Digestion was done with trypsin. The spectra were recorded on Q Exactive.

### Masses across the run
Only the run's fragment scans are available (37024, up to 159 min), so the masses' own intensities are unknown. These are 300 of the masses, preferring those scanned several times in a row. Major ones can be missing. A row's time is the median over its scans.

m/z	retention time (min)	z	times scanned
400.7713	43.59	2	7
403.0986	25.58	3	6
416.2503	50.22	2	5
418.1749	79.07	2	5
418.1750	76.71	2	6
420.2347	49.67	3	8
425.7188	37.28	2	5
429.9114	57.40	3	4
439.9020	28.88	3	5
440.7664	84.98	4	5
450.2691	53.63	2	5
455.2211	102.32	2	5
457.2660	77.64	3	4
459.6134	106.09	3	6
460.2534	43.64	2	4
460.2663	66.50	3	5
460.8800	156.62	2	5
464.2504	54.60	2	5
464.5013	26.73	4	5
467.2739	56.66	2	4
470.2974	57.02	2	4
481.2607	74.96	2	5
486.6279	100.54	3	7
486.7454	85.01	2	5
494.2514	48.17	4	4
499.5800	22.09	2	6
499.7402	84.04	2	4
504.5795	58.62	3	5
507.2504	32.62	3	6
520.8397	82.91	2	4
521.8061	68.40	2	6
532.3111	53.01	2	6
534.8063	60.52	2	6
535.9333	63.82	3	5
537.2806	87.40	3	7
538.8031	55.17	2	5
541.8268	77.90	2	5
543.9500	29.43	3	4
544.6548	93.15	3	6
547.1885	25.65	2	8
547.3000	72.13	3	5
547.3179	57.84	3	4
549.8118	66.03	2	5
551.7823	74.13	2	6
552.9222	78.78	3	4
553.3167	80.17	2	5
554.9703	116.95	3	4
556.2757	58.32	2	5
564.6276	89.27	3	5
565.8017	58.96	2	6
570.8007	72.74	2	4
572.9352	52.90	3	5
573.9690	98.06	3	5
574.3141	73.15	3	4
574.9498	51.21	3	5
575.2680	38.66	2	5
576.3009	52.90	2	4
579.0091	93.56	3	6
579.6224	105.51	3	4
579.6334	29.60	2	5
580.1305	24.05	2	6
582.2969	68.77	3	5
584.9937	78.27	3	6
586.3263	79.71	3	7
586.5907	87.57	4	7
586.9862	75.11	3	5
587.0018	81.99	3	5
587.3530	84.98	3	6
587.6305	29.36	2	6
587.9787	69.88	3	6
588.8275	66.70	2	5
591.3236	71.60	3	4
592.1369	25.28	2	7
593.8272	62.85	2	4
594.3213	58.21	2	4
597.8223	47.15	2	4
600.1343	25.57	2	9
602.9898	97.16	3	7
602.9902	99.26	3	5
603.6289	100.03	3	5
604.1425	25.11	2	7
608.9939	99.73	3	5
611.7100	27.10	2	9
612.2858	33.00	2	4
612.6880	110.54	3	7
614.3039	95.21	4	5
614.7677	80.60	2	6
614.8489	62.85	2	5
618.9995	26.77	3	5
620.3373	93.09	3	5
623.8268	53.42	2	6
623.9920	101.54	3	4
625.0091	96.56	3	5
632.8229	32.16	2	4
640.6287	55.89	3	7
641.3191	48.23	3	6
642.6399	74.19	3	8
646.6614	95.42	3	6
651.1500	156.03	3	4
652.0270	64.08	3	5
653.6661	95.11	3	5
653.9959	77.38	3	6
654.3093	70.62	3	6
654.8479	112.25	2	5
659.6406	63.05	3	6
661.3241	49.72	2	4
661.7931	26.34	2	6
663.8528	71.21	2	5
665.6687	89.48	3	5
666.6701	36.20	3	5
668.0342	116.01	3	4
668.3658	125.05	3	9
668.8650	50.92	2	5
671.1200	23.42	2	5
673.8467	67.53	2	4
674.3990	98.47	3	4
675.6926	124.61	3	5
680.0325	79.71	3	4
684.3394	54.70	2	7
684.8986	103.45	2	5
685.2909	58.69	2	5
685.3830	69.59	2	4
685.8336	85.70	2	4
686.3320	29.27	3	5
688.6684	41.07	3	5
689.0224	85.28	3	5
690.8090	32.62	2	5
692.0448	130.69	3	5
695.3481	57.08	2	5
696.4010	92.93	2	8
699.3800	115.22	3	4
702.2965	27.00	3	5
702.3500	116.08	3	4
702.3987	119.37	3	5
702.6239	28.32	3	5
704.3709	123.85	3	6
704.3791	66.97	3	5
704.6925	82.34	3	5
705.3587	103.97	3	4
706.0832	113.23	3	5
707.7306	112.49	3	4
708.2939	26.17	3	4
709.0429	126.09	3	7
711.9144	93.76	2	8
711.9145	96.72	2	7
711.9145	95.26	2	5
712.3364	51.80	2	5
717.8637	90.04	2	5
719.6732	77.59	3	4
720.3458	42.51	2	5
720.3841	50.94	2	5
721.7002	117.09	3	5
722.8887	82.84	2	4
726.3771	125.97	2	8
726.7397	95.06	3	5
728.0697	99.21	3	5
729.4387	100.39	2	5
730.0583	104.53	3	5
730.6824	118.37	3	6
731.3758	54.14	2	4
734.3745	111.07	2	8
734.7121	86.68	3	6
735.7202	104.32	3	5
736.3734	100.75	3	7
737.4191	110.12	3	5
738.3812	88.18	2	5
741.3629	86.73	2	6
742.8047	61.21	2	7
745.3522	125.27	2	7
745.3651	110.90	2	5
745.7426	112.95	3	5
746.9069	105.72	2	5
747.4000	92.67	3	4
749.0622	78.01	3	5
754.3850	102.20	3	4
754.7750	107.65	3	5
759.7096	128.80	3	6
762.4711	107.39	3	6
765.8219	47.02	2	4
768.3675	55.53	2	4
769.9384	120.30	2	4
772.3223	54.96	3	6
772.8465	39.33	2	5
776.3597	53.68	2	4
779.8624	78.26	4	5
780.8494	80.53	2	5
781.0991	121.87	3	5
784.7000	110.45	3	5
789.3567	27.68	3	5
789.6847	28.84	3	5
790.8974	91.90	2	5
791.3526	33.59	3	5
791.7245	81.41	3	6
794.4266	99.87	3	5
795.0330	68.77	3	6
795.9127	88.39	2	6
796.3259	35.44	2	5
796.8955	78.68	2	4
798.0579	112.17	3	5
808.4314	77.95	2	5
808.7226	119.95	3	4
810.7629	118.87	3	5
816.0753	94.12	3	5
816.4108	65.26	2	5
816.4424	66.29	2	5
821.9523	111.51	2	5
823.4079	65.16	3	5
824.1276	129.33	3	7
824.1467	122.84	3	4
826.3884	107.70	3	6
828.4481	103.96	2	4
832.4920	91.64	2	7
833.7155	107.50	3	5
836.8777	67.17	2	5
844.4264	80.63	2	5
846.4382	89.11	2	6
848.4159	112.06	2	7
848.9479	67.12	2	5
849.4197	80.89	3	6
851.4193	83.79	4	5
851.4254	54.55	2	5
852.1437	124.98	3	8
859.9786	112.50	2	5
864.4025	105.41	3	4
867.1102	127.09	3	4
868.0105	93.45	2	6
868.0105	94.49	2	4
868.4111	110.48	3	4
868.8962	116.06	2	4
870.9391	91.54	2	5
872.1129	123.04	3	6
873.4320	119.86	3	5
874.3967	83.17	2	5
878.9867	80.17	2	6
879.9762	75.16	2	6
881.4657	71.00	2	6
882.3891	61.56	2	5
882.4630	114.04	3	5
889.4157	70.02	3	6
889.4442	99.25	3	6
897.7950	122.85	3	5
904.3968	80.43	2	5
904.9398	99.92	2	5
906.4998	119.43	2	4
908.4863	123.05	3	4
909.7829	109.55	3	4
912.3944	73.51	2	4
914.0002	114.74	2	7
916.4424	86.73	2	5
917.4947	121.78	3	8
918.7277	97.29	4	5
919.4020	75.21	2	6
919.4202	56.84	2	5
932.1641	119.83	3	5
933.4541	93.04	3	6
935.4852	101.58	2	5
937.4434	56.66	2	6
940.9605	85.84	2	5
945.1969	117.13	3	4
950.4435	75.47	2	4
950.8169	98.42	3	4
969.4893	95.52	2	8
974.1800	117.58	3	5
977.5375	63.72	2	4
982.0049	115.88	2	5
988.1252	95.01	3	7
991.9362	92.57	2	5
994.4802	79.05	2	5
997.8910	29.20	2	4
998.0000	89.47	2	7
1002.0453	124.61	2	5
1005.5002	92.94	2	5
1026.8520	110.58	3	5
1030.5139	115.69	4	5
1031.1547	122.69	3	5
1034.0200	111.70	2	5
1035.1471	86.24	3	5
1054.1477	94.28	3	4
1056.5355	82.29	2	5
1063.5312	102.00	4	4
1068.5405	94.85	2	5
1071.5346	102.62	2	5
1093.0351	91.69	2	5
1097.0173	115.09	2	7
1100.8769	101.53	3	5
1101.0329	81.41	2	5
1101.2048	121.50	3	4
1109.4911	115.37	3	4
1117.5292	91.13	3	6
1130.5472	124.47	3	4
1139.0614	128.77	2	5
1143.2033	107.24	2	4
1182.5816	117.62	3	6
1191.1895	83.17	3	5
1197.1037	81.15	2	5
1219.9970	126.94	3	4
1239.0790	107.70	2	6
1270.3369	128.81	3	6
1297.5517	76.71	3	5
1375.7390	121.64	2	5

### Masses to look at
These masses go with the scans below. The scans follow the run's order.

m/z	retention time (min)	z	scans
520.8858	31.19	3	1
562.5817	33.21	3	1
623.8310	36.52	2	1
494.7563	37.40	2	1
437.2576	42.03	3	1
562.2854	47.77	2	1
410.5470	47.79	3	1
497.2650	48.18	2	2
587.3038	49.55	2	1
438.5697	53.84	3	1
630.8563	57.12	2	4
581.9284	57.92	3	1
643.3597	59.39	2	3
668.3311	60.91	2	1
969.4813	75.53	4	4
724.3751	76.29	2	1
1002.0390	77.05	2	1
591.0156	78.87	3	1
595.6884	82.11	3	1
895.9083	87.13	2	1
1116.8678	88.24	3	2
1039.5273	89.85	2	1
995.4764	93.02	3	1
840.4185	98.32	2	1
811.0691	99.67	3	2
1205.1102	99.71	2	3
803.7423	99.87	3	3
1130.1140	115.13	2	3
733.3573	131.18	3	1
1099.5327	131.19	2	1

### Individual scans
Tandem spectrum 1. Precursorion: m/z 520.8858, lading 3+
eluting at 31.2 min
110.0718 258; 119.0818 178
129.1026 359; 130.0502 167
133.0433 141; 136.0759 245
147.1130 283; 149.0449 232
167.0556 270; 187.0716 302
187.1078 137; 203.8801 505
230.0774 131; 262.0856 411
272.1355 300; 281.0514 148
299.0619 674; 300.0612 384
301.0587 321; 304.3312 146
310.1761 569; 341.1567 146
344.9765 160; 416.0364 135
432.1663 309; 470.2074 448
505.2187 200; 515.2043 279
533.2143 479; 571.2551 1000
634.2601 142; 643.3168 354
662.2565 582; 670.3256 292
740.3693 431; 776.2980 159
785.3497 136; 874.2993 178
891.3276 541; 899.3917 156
Ranked matches:
1. RDC(+57.02)TENDVTC(+57.02)YK, 99%
Peak assignments:
129.1026 → y1-H2O
133.0433 → immonium C(cam)
136.0759 → immonium Y
147.1130 → y1
230.0774 → internal ND
262.0856 → internal C(+57.02)T
272.1355 → b2
310.1761 → y2
432.1663 → b3
470.2074 → y3
505.2187 → a4
533.2143 → b4
571.2551 → y4
634.2601 → a5
662.2565 → b5
670.3256 → y5
776.2980 → b6
785.3497 → y6
874.2993 → b7-NH3
891.3276 → b7
899.3917 → y7

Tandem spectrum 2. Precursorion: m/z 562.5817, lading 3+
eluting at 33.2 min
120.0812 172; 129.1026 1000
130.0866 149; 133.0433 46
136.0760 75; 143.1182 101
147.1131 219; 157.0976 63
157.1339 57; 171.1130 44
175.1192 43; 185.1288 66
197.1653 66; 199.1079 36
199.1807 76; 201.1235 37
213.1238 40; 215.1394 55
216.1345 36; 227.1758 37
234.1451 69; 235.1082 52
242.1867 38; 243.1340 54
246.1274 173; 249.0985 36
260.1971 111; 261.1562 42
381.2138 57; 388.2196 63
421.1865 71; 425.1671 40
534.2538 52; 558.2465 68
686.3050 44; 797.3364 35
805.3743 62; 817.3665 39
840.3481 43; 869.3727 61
Ranked matches:
1. KFM(+15.99)EQHPEM(+15.99)DFSK, 90%
Peak assignments:
120.0812 → immonium F
129.1026 → y1-H2O
130.0866 → y1-NH3
147.1131 → y1
216.1345 → y2-H2O
234.1451 → y2
381.2138 → y3
805.3743 → y7-CH4SO
817.3665 → b6
869.3727 → y7

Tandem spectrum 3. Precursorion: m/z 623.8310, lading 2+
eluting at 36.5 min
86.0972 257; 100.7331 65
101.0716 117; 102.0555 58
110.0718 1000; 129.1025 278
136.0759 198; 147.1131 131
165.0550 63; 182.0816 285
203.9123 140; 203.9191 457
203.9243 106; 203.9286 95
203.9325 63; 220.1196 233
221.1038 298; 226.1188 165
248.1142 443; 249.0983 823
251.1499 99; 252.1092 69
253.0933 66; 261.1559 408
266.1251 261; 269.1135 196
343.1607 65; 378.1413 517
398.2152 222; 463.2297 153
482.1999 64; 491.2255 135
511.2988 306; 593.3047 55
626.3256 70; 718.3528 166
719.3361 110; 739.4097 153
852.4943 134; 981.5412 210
Ranked matches:
1. QHEILDLHNK, 99%
Peak assignments:
86.0972 → immonium L/I
101.0716 → a1
102.0555 → immonium E
110.0718 → immonium H
129.1025 → y1-H2O
147.1131 → y1
248.1142 → b2-H2O
249.0983 → b2-NH3
251.1499 → internal LH
252.1092 → internal HN
261.1559 → y2
266.1251 → b2
378.1413 → b3-NH3
398.2152 → y3
491.2255 → b4-NH3
511.2988 → y4
626.3256 → y5
718.3528 → b6-H2O
719.3361 → b6-NH3
739.4097 → y6
852.4943 → y7
981.5412 → y8

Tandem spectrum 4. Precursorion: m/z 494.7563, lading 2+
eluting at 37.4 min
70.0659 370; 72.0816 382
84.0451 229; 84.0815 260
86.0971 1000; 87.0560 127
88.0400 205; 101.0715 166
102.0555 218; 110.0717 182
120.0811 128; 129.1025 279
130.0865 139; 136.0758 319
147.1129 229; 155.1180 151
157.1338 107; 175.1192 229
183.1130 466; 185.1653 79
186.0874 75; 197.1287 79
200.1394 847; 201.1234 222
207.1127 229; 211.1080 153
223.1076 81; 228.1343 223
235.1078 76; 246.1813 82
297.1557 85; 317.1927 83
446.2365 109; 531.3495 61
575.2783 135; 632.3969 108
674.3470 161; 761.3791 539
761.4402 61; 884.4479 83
Ranked matches: no confident match

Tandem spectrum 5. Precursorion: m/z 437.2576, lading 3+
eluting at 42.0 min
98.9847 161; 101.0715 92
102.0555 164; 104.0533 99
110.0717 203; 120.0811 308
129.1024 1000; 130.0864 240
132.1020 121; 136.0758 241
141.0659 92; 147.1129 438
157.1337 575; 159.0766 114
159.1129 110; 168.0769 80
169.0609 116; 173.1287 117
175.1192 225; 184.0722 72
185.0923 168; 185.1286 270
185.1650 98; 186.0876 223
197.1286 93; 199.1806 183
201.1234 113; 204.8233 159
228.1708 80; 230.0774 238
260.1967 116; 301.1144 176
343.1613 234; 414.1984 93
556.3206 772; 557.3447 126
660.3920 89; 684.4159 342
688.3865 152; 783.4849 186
Ranked matches:
1. LANDLVKPGQVR, 99%
Peak assignments:
101.0715 → immonium Q
157.1337 → a2
175.1192 → y1
185.1286 → b2
301.1144 → internal AND
343.1613 → internal NDL
414.1984 → b4
556.3206 → y5
684.4159 → y6
783.4849 → y7

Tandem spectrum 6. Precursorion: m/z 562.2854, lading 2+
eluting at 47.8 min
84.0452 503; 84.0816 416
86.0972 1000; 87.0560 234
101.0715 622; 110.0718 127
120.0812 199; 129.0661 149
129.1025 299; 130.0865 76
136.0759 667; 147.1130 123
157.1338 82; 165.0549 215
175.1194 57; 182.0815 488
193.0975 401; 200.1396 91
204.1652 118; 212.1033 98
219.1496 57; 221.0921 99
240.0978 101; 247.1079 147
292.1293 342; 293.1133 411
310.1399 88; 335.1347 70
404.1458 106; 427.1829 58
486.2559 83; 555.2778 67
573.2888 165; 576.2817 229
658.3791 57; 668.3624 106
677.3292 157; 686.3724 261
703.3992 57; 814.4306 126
Ranked matches:
1. KLEDSIQQY, 99%
Peak assignments:
84.0452 → immonium E-H2O
84.0816 → immonium K-NH3
86.0972 → immonium L/I
101.0715 → immonium Q
136.0759 → immonium Y
182.0815 → y1
292.1293 → y2-H2O
293.1133 → y2-NH3
310.1399 → y2
486.2559 → b4
555.2778 → b5-H2O
573.2888 → b5
658.3791 → a6
668.3624 → b6-H2O
686.3724 → b6
814.4306 → b7

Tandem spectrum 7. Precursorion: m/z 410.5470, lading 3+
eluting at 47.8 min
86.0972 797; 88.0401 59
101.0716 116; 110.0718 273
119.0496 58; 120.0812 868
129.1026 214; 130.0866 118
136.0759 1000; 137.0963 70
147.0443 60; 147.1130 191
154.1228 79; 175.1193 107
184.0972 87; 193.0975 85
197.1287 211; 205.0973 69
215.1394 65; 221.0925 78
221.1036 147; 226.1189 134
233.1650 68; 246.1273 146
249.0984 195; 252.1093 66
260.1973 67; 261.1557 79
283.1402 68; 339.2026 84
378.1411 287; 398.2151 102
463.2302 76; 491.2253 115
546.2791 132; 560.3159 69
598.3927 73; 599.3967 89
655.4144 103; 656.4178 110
Compared with scan 3, this peptide measures about 17.03 Da lighter. The peaks in common include that scan's y1, y2 and y3. Shifted by that mass: that scan's b2 to 249.0984.
Ranked matches:
1. (-17.03)-QHEILDLHNK, 99%
Peak assignments:
86.0972 → immonium L/I
88.0401 → immonium D
101.0716 → immonium Q
110.0718 → immonium H
129.1026 → y1-H2O
130.0866 → y1-NH3
147.1130 → y1
221.1036 → a2
249.0984 → b2
261.1557 → y2
378.1411 → b3
398.2151 → y3
463.2302 → a4
491.2253 → b4

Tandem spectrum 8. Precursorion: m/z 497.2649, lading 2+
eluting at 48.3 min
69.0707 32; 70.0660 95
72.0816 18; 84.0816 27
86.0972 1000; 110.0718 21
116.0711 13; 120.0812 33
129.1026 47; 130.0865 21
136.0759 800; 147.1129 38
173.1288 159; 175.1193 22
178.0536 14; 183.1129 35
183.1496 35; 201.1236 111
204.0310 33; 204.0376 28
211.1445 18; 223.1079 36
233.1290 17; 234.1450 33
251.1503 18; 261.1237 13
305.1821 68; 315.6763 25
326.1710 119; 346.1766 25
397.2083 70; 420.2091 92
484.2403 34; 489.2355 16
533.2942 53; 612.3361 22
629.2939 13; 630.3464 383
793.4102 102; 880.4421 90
Ranked matches:
1. ISYPLDASK, 99%
Peak assignments:
70.0660 → immonium P
84.0816 → immonium K-NH3
86.0972 → immonium L/I
129.1026 → y1-H2O
130.0865 → y1-NH3
136.0759 → immonium Y
147.1129 → y1
173.1288 → a2
183.1129 → b2-H2O
183.1496 → internal PL-CO
201.1236 → b2
211.1445 → internal PL
233.1290 → internal YP-CO
234.1450 → y2
261.1237 → internal YP
305.1821 → y3
315.6763 → y6^2+
326.1710 → internal PLD
346.1766 → b3-H2O
397.2083 → y7^2+
420.2091 → y4
484.2403 → internal PLDAS
489.2355 → internal YPLD
533.2942 → y5
612.3361 → y6-H2O
630.3464 → y6
793.4102 → y7
880.4421 → y8

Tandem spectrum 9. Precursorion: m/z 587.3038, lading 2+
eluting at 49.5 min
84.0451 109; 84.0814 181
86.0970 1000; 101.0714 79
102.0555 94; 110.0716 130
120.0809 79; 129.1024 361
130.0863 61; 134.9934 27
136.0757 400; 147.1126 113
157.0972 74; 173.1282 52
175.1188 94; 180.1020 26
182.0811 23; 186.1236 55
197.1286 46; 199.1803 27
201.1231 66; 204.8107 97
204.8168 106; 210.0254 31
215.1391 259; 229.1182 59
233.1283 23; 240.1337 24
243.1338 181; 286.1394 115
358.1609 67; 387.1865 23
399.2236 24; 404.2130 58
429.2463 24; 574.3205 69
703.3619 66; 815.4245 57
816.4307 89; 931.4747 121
Ranked matches:
1. LEDLEGIQEK, 99%
Peak assignments:
84.0451 → immonium E-H2O
84.0814 → immonium K-NH3
86.0970 → immonium L/I
101.0714 → immonium Q
102.0555 → immonium E
129.1024 → y1-H2O
130.0863 → y1-NH3
147.1126 → y1
201.1231 → internal DL-CO
215.1391 → a2
229.1182 → internal DL
243.1338 → b2
358.1609 → b3
387.1865 → y3-NH3
404.2130 → y3
574.3205 → y5
703.3619 → y6
931.4747 → y8

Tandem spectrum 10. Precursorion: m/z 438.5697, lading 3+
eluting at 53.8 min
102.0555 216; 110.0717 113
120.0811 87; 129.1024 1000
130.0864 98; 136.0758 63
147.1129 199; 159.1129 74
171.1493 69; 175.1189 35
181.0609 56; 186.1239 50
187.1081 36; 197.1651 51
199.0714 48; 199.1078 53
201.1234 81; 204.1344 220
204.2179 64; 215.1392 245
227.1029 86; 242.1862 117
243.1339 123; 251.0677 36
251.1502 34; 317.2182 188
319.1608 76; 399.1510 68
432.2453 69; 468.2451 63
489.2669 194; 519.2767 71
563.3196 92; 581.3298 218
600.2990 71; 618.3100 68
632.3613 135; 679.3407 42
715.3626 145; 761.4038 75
Ranked matches:
1. EDLKIPEGDLGK, 99%
Peak assignments:
102.0555 → a1
129.1024 → y1-H2O
130.0864 → y1-NH3
147.1129 → y1
159.1129 → y3^2+
186.1239 → y2-H2O
187.1081 → y2-NH3
204.1344 → y2
317.2182 → y3
399.1510 → internal PEGD
432.2453 → y4
468.2451 → b4-H2O
489.2669 → y5
581.3298 → b5-H2O
600.2990 → y6-H2O
618.3100 → y6
715.3626 → y7

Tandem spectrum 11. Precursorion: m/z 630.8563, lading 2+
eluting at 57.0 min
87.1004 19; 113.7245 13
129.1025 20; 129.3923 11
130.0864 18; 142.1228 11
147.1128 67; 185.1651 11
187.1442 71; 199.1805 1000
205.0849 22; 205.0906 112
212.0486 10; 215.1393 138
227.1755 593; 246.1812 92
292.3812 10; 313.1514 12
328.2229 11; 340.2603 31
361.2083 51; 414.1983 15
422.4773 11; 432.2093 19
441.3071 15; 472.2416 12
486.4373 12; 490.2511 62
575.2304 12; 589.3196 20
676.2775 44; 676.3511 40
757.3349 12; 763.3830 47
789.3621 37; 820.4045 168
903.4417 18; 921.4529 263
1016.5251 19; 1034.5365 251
Ranked matches:
1. LIITGSSVEDVK, 99%
Peak assignments:
129.1025 → y1-H2O
130.0864 → y1-NH3
147.1128 → y1
187.1442 → internal IT-CO
199.1805 → a2
215.1393 → internal IT
227.1755 → b2
246.1812 → y2
328.2229 → internal IIT
340.2603 → b3
361.2083 → y3
441.3071 → b4
472.2416 → y4-H2O
490.2511 → y4
589.3196 → y5
676.3511 → y6
763.3830 → y7
820.4045 → y8
903.4417 → y9-H2O
921.4529 → y9
1016.5251 → y10-H2O
1034.5365 → y10

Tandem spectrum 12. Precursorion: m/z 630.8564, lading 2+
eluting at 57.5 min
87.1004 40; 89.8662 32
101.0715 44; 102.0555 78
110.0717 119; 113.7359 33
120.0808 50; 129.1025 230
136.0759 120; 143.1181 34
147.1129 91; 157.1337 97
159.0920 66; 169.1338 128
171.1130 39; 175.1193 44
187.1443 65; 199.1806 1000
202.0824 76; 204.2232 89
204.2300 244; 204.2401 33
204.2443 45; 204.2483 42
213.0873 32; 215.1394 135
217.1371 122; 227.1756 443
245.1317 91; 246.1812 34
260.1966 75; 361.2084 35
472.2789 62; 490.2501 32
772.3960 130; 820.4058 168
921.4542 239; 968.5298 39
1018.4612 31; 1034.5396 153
Same precursor as scan 11 and at about the same time. The peaks in common include that scan's b2, y1, y2, y3, y4, y8, y9 and y10.
Ranked matches:
1. LIITGSSVEDVK, 99%
Peak assignments:
102.0555 → immonium E
129.1025 → y1-H2O
147.1129 → y1
187.1443 → internal IT-CO
199.1806 → a2
215.1394 → internal IT
227.1756 → b2
246.1812 → y2
361.2084 → y3
490.2501 → y4
820.4058 → y8
921.4542 → y9
1034.5396 → y10

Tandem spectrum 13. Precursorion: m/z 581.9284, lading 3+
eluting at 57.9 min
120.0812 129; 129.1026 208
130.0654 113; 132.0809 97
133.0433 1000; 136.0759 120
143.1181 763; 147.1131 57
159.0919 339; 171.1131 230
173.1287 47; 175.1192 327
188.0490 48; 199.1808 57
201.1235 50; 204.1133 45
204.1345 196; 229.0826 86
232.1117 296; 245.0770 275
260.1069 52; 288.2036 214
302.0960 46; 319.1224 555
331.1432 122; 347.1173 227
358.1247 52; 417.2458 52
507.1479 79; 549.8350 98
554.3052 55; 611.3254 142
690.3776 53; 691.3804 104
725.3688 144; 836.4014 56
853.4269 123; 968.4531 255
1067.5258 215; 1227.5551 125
Ranked matches:
1. GLC(+57.02)WC(+57.02)VDQNGHEIR, 99%
Peak assignments:
133.0433 → immonium C(cam)
143.1181 → a2
159.0919 → immonium W
171.1131 → b2
175.1192 → y1
232.1117 → internal C(+57.02)V-CO
260.1069 → internal C(+57.02)V
288.2036 → y2
319.1224 → internal C(+57.02)W-CO
331.1432 → b3
347.1173 → internal C(+57.02)W
417.2458 → y3
507.1479 → internal C(+57.02)WC(+57.02)
554.3052 → y4
611.3254 → y5
725.3688 → y6
836.4014 → y7-NH3
853.4269 → y7
968.4531 → y8
1067.5258 → y9
1227.5551 → y10

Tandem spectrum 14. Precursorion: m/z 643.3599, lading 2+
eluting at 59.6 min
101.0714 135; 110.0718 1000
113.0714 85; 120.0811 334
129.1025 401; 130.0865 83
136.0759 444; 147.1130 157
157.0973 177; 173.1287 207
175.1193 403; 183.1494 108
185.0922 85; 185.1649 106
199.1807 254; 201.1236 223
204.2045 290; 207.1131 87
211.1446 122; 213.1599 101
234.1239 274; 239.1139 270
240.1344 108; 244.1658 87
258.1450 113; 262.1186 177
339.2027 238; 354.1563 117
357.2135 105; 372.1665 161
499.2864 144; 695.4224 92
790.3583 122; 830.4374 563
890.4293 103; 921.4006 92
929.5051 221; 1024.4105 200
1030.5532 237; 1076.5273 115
Ranked matches:
1. VGVTVGQVELER, 90%
Peak assignments:
101.0714 → immonium Q
129.1025 → a2
157.0973 → b2
175.1193 → y1
240.1344 → internal GVT-H2O
258.1450 → internal GVT
339.2027 → b4-H2O
357.2135 → b4
830.4374 → y7
929.5051 → y8
1030.5532 → y9

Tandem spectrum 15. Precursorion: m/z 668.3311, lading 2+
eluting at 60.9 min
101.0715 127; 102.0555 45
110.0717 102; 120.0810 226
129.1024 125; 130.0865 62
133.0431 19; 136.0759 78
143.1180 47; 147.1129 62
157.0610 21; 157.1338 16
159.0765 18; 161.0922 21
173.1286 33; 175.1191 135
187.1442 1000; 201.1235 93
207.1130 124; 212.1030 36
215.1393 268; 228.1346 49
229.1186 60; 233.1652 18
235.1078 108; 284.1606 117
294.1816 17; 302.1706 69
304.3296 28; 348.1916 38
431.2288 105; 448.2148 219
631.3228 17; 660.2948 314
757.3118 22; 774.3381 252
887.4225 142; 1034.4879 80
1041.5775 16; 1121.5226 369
Ranked matches:
1. TISFINPDGSER, 99%
Peak assignments:
102.0555 → immonium E
120.0810 → immonium F
173.1286 → internal IS-CO
175.1191 → y1
187.1442 → a2
201.1235 → internal IS
207.1130 → internal SF-CO
212.1030 → internal NP
215.1393 → b2
228.1346 → internal IN
235.1078 → internal SF
284.1606 → b3-H2O
302.1706 → b3
348.1916 → internal ISF
431.2288 → b4-H2O
448.2148 → y4
660.2948 → y6
757.3118 → y7-NH3
774.3381 → y7
887.4225 → y8
1034.4879 → y9
1121.5226 → y10

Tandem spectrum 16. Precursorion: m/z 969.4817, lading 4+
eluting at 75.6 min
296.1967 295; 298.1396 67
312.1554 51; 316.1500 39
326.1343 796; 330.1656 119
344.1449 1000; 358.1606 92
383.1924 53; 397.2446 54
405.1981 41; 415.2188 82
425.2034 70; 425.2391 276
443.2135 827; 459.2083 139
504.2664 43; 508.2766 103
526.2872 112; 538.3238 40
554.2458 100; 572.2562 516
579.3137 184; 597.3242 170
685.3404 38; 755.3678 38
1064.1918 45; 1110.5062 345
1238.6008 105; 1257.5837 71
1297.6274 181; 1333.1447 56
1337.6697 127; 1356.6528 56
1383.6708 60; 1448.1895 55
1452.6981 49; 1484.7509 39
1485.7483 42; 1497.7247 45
Ranked matches:
1. (+42.01)-ATEVEIPVVETAPEEVETKTEVDVKPEENHVEEK, 90%
Peak assignments:
296.1967 → internal PVV
298.1396 → internal APE
312.1554 → internal TEV-H2O
316.1500 → a3
326.1343 → b3-H2O
330.1656 → internal TEV
344.1449 → b3
358.1606 → internal EVE
405.1981 → y3
415.2188 → a4
425.2034 → b4-H2O
425.2391 → internal PVVE
443.2135 → b4
459.2083 → internal TEVE
504.2664 → y4
526.2872 → internal PVVET
554.2458 → b5-H2O
572.2562 → b5
597.3242 → internal PVVETA
685.3404 → b6
755.3678 → y6
1064.1918 → y28^3+
1110.5062 → y9
1238.6008 → y10
1297.6274 → y22^2+
1333.1447 → y23^2+
1337.6697 → y11
1383.6708 → y24^2+
1448.1895 → y25^2+
1452.6981 → y12
1497.7247 → y26^2+

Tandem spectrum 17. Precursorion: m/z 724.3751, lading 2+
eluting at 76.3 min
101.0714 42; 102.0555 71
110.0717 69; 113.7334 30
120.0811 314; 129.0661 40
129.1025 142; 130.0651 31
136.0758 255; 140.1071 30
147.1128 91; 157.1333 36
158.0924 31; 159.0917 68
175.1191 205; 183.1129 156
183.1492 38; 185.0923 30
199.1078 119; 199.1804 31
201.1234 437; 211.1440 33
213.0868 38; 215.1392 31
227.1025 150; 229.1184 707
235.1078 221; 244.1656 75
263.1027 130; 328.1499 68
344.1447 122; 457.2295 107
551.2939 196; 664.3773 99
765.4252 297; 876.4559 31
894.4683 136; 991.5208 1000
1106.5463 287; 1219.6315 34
Ranked matches:
1. LDIDPETITFQR, 99%
Peak assignments:
101.0714 → immonium Q
102.0555 → immonium E
120.0811 → immonium F
158.0924 → y1-NH3
175.1191 → y1
185.0923 → internal DP-CO
199.1078 → internal PE-CO
201.1234 → a2
213.0868 → internal DP
215.1392 → internal TI
227.1025 → internal PE
229.1184 → b2
328.1499 → internal PET
344.1447 → internal DID
457.2295 → b4
551.2939 → y4
664.3773 → y5
765.4252 → y6
876.4559 → y7-H2O
894.4683 → y7
991.5208 → y8
1106.5463 → y9
1219.6315 → y10

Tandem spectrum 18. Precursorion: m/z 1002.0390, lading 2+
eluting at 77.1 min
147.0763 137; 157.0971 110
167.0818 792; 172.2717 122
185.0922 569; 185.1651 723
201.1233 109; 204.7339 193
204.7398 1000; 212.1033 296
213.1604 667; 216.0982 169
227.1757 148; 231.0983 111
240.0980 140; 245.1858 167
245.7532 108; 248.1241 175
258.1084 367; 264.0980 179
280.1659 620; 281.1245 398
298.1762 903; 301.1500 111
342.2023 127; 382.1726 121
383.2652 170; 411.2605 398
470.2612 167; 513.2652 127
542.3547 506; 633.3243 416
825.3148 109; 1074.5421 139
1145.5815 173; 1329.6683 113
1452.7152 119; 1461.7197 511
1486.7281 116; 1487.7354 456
Ranked matches:
1. VIEQYKPTDATTNPSLLL, 90%
Peak assignments:
185.1651 → a2
213.1604 → b2
227.1757 → y2-H2O
245.1858 → y2
280.1659 → internal PSL-H2O
298.1762 → internal PSL
342.2023 → b3
411.2605 → internal PSLL
470.2612 → b4
542.3547 → y5
633.3243 → b5
1074.5421 → b9
1145.5815 → b10
1329.6683 → b12-H2O
1461.7197 → b13

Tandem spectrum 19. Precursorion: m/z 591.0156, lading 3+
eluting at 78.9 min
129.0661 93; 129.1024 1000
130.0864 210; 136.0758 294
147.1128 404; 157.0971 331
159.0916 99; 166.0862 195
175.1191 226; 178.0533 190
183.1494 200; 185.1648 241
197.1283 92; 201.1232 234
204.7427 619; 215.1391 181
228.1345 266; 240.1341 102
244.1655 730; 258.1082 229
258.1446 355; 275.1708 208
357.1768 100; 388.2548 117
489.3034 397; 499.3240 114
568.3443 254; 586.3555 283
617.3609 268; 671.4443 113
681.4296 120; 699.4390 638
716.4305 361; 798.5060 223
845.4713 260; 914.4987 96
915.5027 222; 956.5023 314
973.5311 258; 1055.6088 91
Ranked matches:
1. KLSAVSLVQEVQTLQK, 99%
Peak assignments:
129.1024 → y1-H2O
130.0864 → y1-NH3
147.1128 → y1
197.1283 → internal TL-H2O
201.1232 → internal LS
215.1391 → internal TL
228.1345 → internal VQ
258.1082 → internal QE
258.1446 → y2-NH3
275.1708 → y2
357.1768 → internal VQE
388.2548 → y3
489.3034 → y4
499.3240 → b5
568.3443 → b6-H2O
586.3555 → b6
617.3609 → y5
671.4443 → a7
681.4296 → b7-H2O
699.4390 → b7
716.4305 → y6
798.5060 → b8
845.4713 → y7
956.5023 → y8-NH3
973.5311 → y8
1055.6088 → b10

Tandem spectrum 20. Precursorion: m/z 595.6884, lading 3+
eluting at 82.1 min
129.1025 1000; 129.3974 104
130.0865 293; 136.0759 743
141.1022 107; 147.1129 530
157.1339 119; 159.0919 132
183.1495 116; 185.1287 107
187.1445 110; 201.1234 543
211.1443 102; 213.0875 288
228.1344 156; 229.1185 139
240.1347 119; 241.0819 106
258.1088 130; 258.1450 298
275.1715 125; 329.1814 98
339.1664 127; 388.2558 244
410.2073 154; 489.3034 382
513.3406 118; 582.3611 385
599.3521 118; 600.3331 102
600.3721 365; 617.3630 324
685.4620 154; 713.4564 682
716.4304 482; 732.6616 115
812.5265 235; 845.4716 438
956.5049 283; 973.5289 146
Relative to scan 19, this peptide measures about 14.02 Da heavier. Shared peaks include scan 19's y1, y2, y3, y4, y5, y6, y7 and y8. Moved by the same mass: scan 19's b5 to 513.3406, b6 to 600.3721, b7 to 713.4564, b8 to 812.5265.
Ranked matches:
1. K(+14.02)LSAVSLVQEVQTLQK, 50%
Peak assignments:
129.1025 → y1-H2O
130.0865 → y1-NH3
147.1129 → y1
201.1234 → internal LS
228.1344 → internal VQ
229.1185 → internal EV
258.1088 → internal QE
258.1450 → y2-NH3
275.1715 → y2
329.1814 → internal VQT
388.2558 → y3
489.3034 → y4
513.3406 → b5
582.3611 → b6-H2O
599.3521 → y5-H2O
600.3331 → y5-NH3
600.3721 → b6
617.3630 → y5
685.4620 → a7
713.4564 → b7
716.4304 → y6
812.5265 → b8
845.4716 → y7
956.5049 → y8-NH3
973.5289 → y8

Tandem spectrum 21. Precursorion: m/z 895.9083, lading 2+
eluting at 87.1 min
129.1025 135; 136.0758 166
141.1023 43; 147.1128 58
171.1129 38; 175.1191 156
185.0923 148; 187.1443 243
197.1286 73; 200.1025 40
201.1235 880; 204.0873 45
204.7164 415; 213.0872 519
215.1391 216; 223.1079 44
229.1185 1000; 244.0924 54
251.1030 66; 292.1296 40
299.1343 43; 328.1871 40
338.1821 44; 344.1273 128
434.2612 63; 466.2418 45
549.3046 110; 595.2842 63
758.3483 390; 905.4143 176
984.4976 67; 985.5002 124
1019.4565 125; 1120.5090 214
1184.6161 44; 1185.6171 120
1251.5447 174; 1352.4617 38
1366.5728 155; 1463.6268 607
Ranked matches:
1. DLVPDMTNFYEQYR, 99%
Peak assignments:
136.0758 → immonium Y
175.1191 → y1
185.0923 → internal PD-CO
197.1286 → internal VP
201.1235 → a2
213.0872 → internal PD
229.1185 → b2
292.1296 → internal QY
328.1871 → b3
338.1821 → y2
344.1273 → internal PDM
466.2418 → y3
595.2842 → y4
758.3483 → y5
905.4143 → y6
1019.4565 → y7
1120.5090 → y8
1251.5447 → y9
1366.5728 → y10
1463.6268 → y11

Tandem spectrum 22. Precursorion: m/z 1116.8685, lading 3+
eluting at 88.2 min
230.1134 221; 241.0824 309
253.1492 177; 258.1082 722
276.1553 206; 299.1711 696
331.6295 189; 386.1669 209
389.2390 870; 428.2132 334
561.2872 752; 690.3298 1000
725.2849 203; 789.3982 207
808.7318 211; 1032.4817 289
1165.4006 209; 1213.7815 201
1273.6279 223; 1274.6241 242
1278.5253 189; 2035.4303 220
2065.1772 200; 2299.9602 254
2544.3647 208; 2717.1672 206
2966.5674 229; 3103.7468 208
Ranked matches:
1. AVQEQNNQLAIELDHEQDQLDQVEGDLEK, 90%
Peak assignments:
230.1134 → internal QE-CO
258.1082 → internal QE
276.1553 → y2
299.1711 → b3
386.1669 → internal QEQ
389.2390 → y3
428.2132 → b4
561.2872 → y5
690.3298 → y6
789.3982 → y7
1032.4817 → y9
1273.6279 → y11
1274.6241 → y11 isotope

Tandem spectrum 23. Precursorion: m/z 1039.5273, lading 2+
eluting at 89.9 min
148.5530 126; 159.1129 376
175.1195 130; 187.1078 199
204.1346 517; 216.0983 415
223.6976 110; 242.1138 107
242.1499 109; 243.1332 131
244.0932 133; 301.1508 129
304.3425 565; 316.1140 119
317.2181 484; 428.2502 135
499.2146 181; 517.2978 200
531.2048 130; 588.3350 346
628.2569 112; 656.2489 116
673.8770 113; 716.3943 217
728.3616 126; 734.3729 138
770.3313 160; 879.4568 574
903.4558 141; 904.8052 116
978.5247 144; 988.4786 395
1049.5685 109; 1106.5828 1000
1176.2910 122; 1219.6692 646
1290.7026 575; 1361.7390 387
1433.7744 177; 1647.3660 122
Ranked matches:
1. SVNTDEAAALGAVYQAAELGK, 99%
Peak assignments:
159.1129 → a2
187.1078 → b2
204.1346 → y2
216.0983 → internal NT
242.1499 → internal ALG
243.1332 → internal EL
301.1508 → b3
316.1140 → internal DEA
317.2181 → y3
428.2502 → y4-H2O
499.2146 → b5-H2O
517.2978 → y5
588.3350 → y6
628.2569 → b6-H2O
716.3943 → y7
770.3313 → b8-H2O
879.4568 → y8
978.5247 → y9
1049.5685 → y10
1106.5828 → y11
1219.6692 → y12
1290.7026 → y13
1361.7390 → y14

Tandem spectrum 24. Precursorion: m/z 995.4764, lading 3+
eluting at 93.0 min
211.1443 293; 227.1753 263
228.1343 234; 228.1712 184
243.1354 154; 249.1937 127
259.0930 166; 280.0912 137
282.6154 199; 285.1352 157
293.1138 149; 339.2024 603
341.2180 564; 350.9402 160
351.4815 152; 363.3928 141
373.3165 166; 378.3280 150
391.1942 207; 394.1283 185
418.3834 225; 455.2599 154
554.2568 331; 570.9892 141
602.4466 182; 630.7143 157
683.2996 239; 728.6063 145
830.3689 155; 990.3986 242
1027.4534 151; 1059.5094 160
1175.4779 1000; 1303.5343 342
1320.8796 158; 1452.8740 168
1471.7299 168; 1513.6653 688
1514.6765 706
Ranked matches:
1. ILNINLGQEEEFAPLQGQC(+57.02)FEYTDR, 90%
Peak assignments:
211.1443 → internal PL
227.1753 → b2
228.1343 → internal LN
259.0930 → internal EE
293.1138 → internal EY
339.2024 → internal PLQ
341.2180 → b3
391.1942 → y3
455.2599 → internal LNIN
554.2568 → y4
683.2996 → y5
830.3689 → y6
990.3986 → y7
1175.4779 → y9
1303.5343 → y10
1471.7299 → b13
1513.6653 → y12
1514.6765 → y12 isotope

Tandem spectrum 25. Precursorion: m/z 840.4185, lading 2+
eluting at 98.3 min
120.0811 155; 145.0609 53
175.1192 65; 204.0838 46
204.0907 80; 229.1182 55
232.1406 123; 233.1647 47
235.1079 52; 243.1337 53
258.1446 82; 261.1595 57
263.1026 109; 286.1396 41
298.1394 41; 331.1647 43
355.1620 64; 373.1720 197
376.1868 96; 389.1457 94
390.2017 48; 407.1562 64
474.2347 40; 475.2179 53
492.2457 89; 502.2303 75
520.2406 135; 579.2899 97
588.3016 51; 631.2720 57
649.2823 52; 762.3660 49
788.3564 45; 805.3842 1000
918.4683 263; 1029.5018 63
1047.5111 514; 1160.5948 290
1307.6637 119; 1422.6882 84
Ranked matches:
1. SGIDFIEIPEAFEGR, 99%
Peak assignments:
120.0811 → immonium F
145.0609 → b2
175.1192 → y1
229.1182 → internal ID
232.1406 → y2
233.1647 → internal FI-CO
235.1079 → internal DF-CO
243.1337 → internal IE
258.1446 → b3
261.1595 → internal FI
263.1026 → internal DF
286.1396 → internal GID
298.1394 → internal PEA
355.1620 → b4-H2O
373.1720 → b4
376.1868 → internal IDF
390.2017 → internal FIE
492.2457 → a5
502.2303 → b5-H2O
520.2406 → b5
579.2899 → y5
631.2720 → internal PEAFEG
762.3660 → b7
788.3564 → y7-NH3
805.3842 → y7
918.4683 → y8
1029.5018 → y9-H2O
1047.5111 → y9
1160.5948 → y10
1307.6637 → y11
1422.6882 → y12

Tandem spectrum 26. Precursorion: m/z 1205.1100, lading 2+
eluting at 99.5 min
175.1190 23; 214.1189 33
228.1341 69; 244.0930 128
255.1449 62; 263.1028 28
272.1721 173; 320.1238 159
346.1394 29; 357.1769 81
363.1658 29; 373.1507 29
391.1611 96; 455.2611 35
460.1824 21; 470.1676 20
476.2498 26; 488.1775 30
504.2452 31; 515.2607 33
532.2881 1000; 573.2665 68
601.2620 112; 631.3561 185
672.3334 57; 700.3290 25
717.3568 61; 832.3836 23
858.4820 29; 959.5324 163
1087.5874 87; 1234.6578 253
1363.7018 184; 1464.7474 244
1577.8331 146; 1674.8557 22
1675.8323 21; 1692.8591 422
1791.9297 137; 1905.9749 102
Ranked matches:
1. FDGALNVDLTEFQTNLVPYPR, 70%
2. FDGALNVDITEFQTNLVPYPR, 30%
Peak assignments for the leading candidate:
175.1190 → y1
214.1189 → internal NV
228.1341 → internal LN
244.0930 → internal DGA
255.1449 → y2-NH3
263.1028 → b2
272.1721 → y2
320.1238 → b3
357.1769 → internal DGAL
363.1658 → a4
373.1507 → b4-H2O
391.1611 → b4
476.2498 → a5
504.2452 → b5
515.2607 → y4-NH3
532.2881 → y4
601.2620 → b6-NH3
631.3561 → y5
700.3290 → b7-NH3
717.3568 → b7
832.3836 → b8
858.4820 → y7
959.5324 → y8
1087.5874 → y9
1234.6578 → y10
1363.7018 → y11
1464.7474 → y12
1577.8331 → y13
1674.8557 → y14-H2O
1675.8323 → y14-NH3
1692.8591 → y14
1791.9297 → y15
1905.9749 → y16

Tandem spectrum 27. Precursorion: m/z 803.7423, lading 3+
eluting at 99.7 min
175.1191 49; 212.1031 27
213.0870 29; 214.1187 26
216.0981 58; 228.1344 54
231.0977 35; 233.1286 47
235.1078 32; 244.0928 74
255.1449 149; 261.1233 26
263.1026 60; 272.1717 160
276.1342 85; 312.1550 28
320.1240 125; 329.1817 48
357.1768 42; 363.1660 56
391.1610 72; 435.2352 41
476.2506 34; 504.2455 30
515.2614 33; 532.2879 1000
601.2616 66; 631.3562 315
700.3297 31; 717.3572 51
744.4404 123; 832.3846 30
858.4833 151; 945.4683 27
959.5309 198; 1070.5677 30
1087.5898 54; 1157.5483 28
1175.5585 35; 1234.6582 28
Ranked matches:
1. FDGALNVDLTEFQTNLVPYPR, 70%
2. FDGALNVDITEFQTNLVPYPR, 30%
Peak assignments for the leading candidate:
175.1191 → y1
213.0870 → internal TE-H2O
214.1187 → internal NV
216.0981 → internal TN
228.1344 → internal LN
231.0977 → internal TE
233.1286 → internal PY-CO
235.1078 → a2
244.0928 → internal DGA
255.1449 → y2-NH3
261.1233 → internal PY
263.1026 → b2
272.1717 → y2
276.1342 → internal FQ
320.1240 → b3
329.1817 → internal TNL
357.1768 → internal DGAL
363.1660 → a4
391.1610 → b4
435.2352 → y3
476.2506 → a5
504.2455 → b5
515.2614 → y4-NH3
532.2879 → y4
601.2616 → b6-NH3
631.3562 → y5
700.3297 → b7-NH3
717.3572 → b7
744.4404 → y6
832.3846 → b8
858.4833 → y7
945.4683 → b9
959.5309 → y8
1070.5677 → y9-NH3
1087.5898 → y9
1157.5483 → b11-H2O
1175.5585 → b11
1234.6582 → y10

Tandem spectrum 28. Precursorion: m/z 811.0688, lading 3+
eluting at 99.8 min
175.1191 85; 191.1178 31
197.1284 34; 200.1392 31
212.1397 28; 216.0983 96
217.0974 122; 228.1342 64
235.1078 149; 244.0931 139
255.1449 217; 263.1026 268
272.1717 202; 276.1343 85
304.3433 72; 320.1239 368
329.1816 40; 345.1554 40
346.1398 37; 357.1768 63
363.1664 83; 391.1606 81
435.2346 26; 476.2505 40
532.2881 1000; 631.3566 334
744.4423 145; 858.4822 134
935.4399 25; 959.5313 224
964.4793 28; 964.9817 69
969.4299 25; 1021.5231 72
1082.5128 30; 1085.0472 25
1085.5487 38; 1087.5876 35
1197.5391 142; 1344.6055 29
Ranked matches:
1. FDGALNVDITEFQTNLVPYPR with a sodium ion in place of a proton (+21.982 Da); the site is not settled, 45%
2. FDGALNVDLTEFQTNLVPYPR + a sodium ion in place of a proton (+21.982 Da) (site open), 45%
Peak assignments for the leading candidate:
175.1191 → y1
197.1284 → internal VP
200.1392 → internal LN-CO
216.0983 → internal TN
228.1342 → internal LN
235.1078 → a2
244.0931 → internal DGA
255.1449 → y2-NH3
263.1026 → b2
272.1717 → y2
276.1343 → internal FQ
320.1239 → b3
329.1816 → internal TNL
357.1768 → internal DGAL
363.1664 → a4
391.1606 → b4
435.2346 → y3
532.2881 → y4
631.3566 → y5
744.4423 → y6
858.4822 → y7
959.5313 → y8
964.4793 → y16^2+
1085.0472 → y19^2+
1085.5487 → y19^2+ isotope
1087.5876 → y9
1197.5391 → b11
1344.6055 → b12

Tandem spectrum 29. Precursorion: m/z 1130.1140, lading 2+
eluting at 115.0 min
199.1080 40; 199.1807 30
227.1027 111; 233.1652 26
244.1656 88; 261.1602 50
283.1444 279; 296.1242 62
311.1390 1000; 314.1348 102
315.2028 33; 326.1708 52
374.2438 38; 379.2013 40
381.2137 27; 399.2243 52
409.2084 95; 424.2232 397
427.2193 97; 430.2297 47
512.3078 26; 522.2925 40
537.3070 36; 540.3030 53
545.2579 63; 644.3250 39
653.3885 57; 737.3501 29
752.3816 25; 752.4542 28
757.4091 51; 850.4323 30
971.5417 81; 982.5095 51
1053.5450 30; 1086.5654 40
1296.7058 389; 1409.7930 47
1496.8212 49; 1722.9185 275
Ranked matches:
1. YFILPESLPLDTLLVDDAPK, 99%
Peak assignments:
199.1080 → internal PE-CO
227.1027 → internal PE
233.1652 → internal FI-CO
244.1656 → y2
261.1602 → internal FI
283.1444 → a2
296.1242 → internal PES-H2O
311.1390 → b2
314.1348 → internal PES
315.2028 → y3
326.1708 → internal PLD
374.2438 → internal FIL
424.2232 → b3
427.2193 → internal LPES
430.2297 → y4
537.3070 → b4
540.3030 → internal PLDTL
545.2579 → y5
644.3250 → y6
653.3885 → internal PLDTLL
757.4091 → y7
850.4323 → b7
971.5417 → y9
1086.5654 → y10
1296.7058 → y12
1409.7930 → y13
1496.8212 → y14
1722.9185 → y16

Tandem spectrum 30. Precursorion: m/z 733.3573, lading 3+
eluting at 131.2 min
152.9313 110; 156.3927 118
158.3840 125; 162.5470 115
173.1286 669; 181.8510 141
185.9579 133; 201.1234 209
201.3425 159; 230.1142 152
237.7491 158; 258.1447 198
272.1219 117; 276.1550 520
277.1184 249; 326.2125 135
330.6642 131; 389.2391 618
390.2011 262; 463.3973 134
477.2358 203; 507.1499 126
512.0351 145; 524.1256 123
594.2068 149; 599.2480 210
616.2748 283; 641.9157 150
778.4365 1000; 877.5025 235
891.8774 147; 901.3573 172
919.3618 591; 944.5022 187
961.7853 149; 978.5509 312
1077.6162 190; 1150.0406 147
Ranked matches:
1. QELNMMGDMAVTVFEILEK, 90%
Peak assignments:
173.1286 → internal VT-CO
201.1234 → internal VT
230.1142 → a2
258.1447 → y2-H2O
276.1550 → y2
277.1184 → internal FE
389.2391 → y3
390.2011 → internal FEI
477.2358 → internal TVFE
599.2480 → b5-NH3
616.2748 → b5
778.4365 → y6
877.5025 → y7
901.3573 → b8-H2O
919.3618 → b8
978.5509 → y8
1077.6162 → y9

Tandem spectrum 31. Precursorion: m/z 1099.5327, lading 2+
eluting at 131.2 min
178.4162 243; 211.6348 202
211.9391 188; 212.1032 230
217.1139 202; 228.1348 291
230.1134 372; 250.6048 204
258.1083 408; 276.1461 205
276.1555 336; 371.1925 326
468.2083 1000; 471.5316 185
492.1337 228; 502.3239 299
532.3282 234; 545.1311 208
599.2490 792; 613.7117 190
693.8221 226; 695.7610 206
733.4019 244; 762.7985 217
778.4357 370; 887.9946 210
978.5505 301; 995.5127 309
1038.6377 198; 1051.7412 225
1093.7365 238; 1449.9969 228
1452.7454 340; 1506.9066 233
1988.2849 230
The same neutral mass as scan 30, at another charge and at about the same time. The peaks in common include that scan's y2, y6 and y8.
Ranked matches:
1. QELNMMGDMAVTVFEILEK, 90%
Peak assignments:
228.1348 → internal LN
230.1134 → a2
258.1083 → b2
276.1555 → y2
371.1925 → b3
468.2083 → b4-NH3
502.3239 → y4
599.2490 → b5-NH3
778.4357 → y6
978.5505 → y8

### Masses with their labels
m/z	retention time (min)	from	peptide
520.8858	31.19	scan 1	RDC(+57.02)TENDVTC(+57.02)YK
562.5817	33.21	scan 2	KFM(+15.99)EQHPEM(+15.99)DFSK
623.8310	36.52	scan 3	QHEILDLHNK
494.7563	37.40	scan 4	unknown
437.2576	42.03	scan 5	LANDLVKPGQVR
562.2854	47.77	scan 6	KLEDSIQQY
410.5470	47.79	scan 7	(-17.03)-QHEILDLHNK
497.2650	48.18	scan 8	ISYPLDASK
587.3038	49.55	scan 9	LEDLEGIQEK
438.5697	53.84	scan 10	EDLKIPEGDLGK
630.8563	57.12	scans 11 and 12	LIITGSSVEDVK
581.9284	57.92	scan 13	GLC(+57.02)WC(+57.02)VDQNGHEIR
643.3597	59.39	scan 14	VGVTVGQVELER
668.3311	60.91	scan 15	TISFINPDGSER
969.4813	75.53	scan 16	(+42.01)-ATEVEIPVVETAPEEVETKTEVDVKPEENHVEEK
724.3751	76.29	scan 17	LDIDPETITFQR
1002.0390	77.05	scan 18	VIEQYKPTDATTNPSLLL
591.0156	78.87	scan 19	KLSAVSLVQEVQTLQK
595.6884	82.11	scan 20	K(+14.02)LSAVSLVQEVQTLQK (uncertain)
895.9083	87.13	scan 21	DLVPDMTNFYEQYR
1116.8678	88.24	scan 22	AVQEQNNQLAIELDHEQDQLDQVEGDLEK
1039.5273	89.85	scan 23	SVNTDEAAALGAVYQAAELGK
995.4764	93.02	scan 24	ILNINLGQEEEFAPLQGQC(+57.02)FEYTDR
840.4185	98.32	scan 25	SGIDFIEIPEAFEGR
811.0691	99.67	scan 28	FDGALNVDITEFQTNLVPYPR plus a sodium ion in place of a proton (+21.982 Da), site not determined (I or L uncertain)
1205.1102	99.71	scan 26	FDGALNVDLTEFQTNLVPYPR (I or L uncertain)
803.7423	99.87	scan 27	FDGALNVDLTEFQTNLVPYPR (I or L uncertain)
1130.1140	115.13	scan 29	YFILPESLPLDTLLVDDAPK
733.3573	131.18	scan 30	QELNMMGDMAVTVFEILEK
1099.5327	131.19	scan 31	QELNMMGDMAVTVFEILEK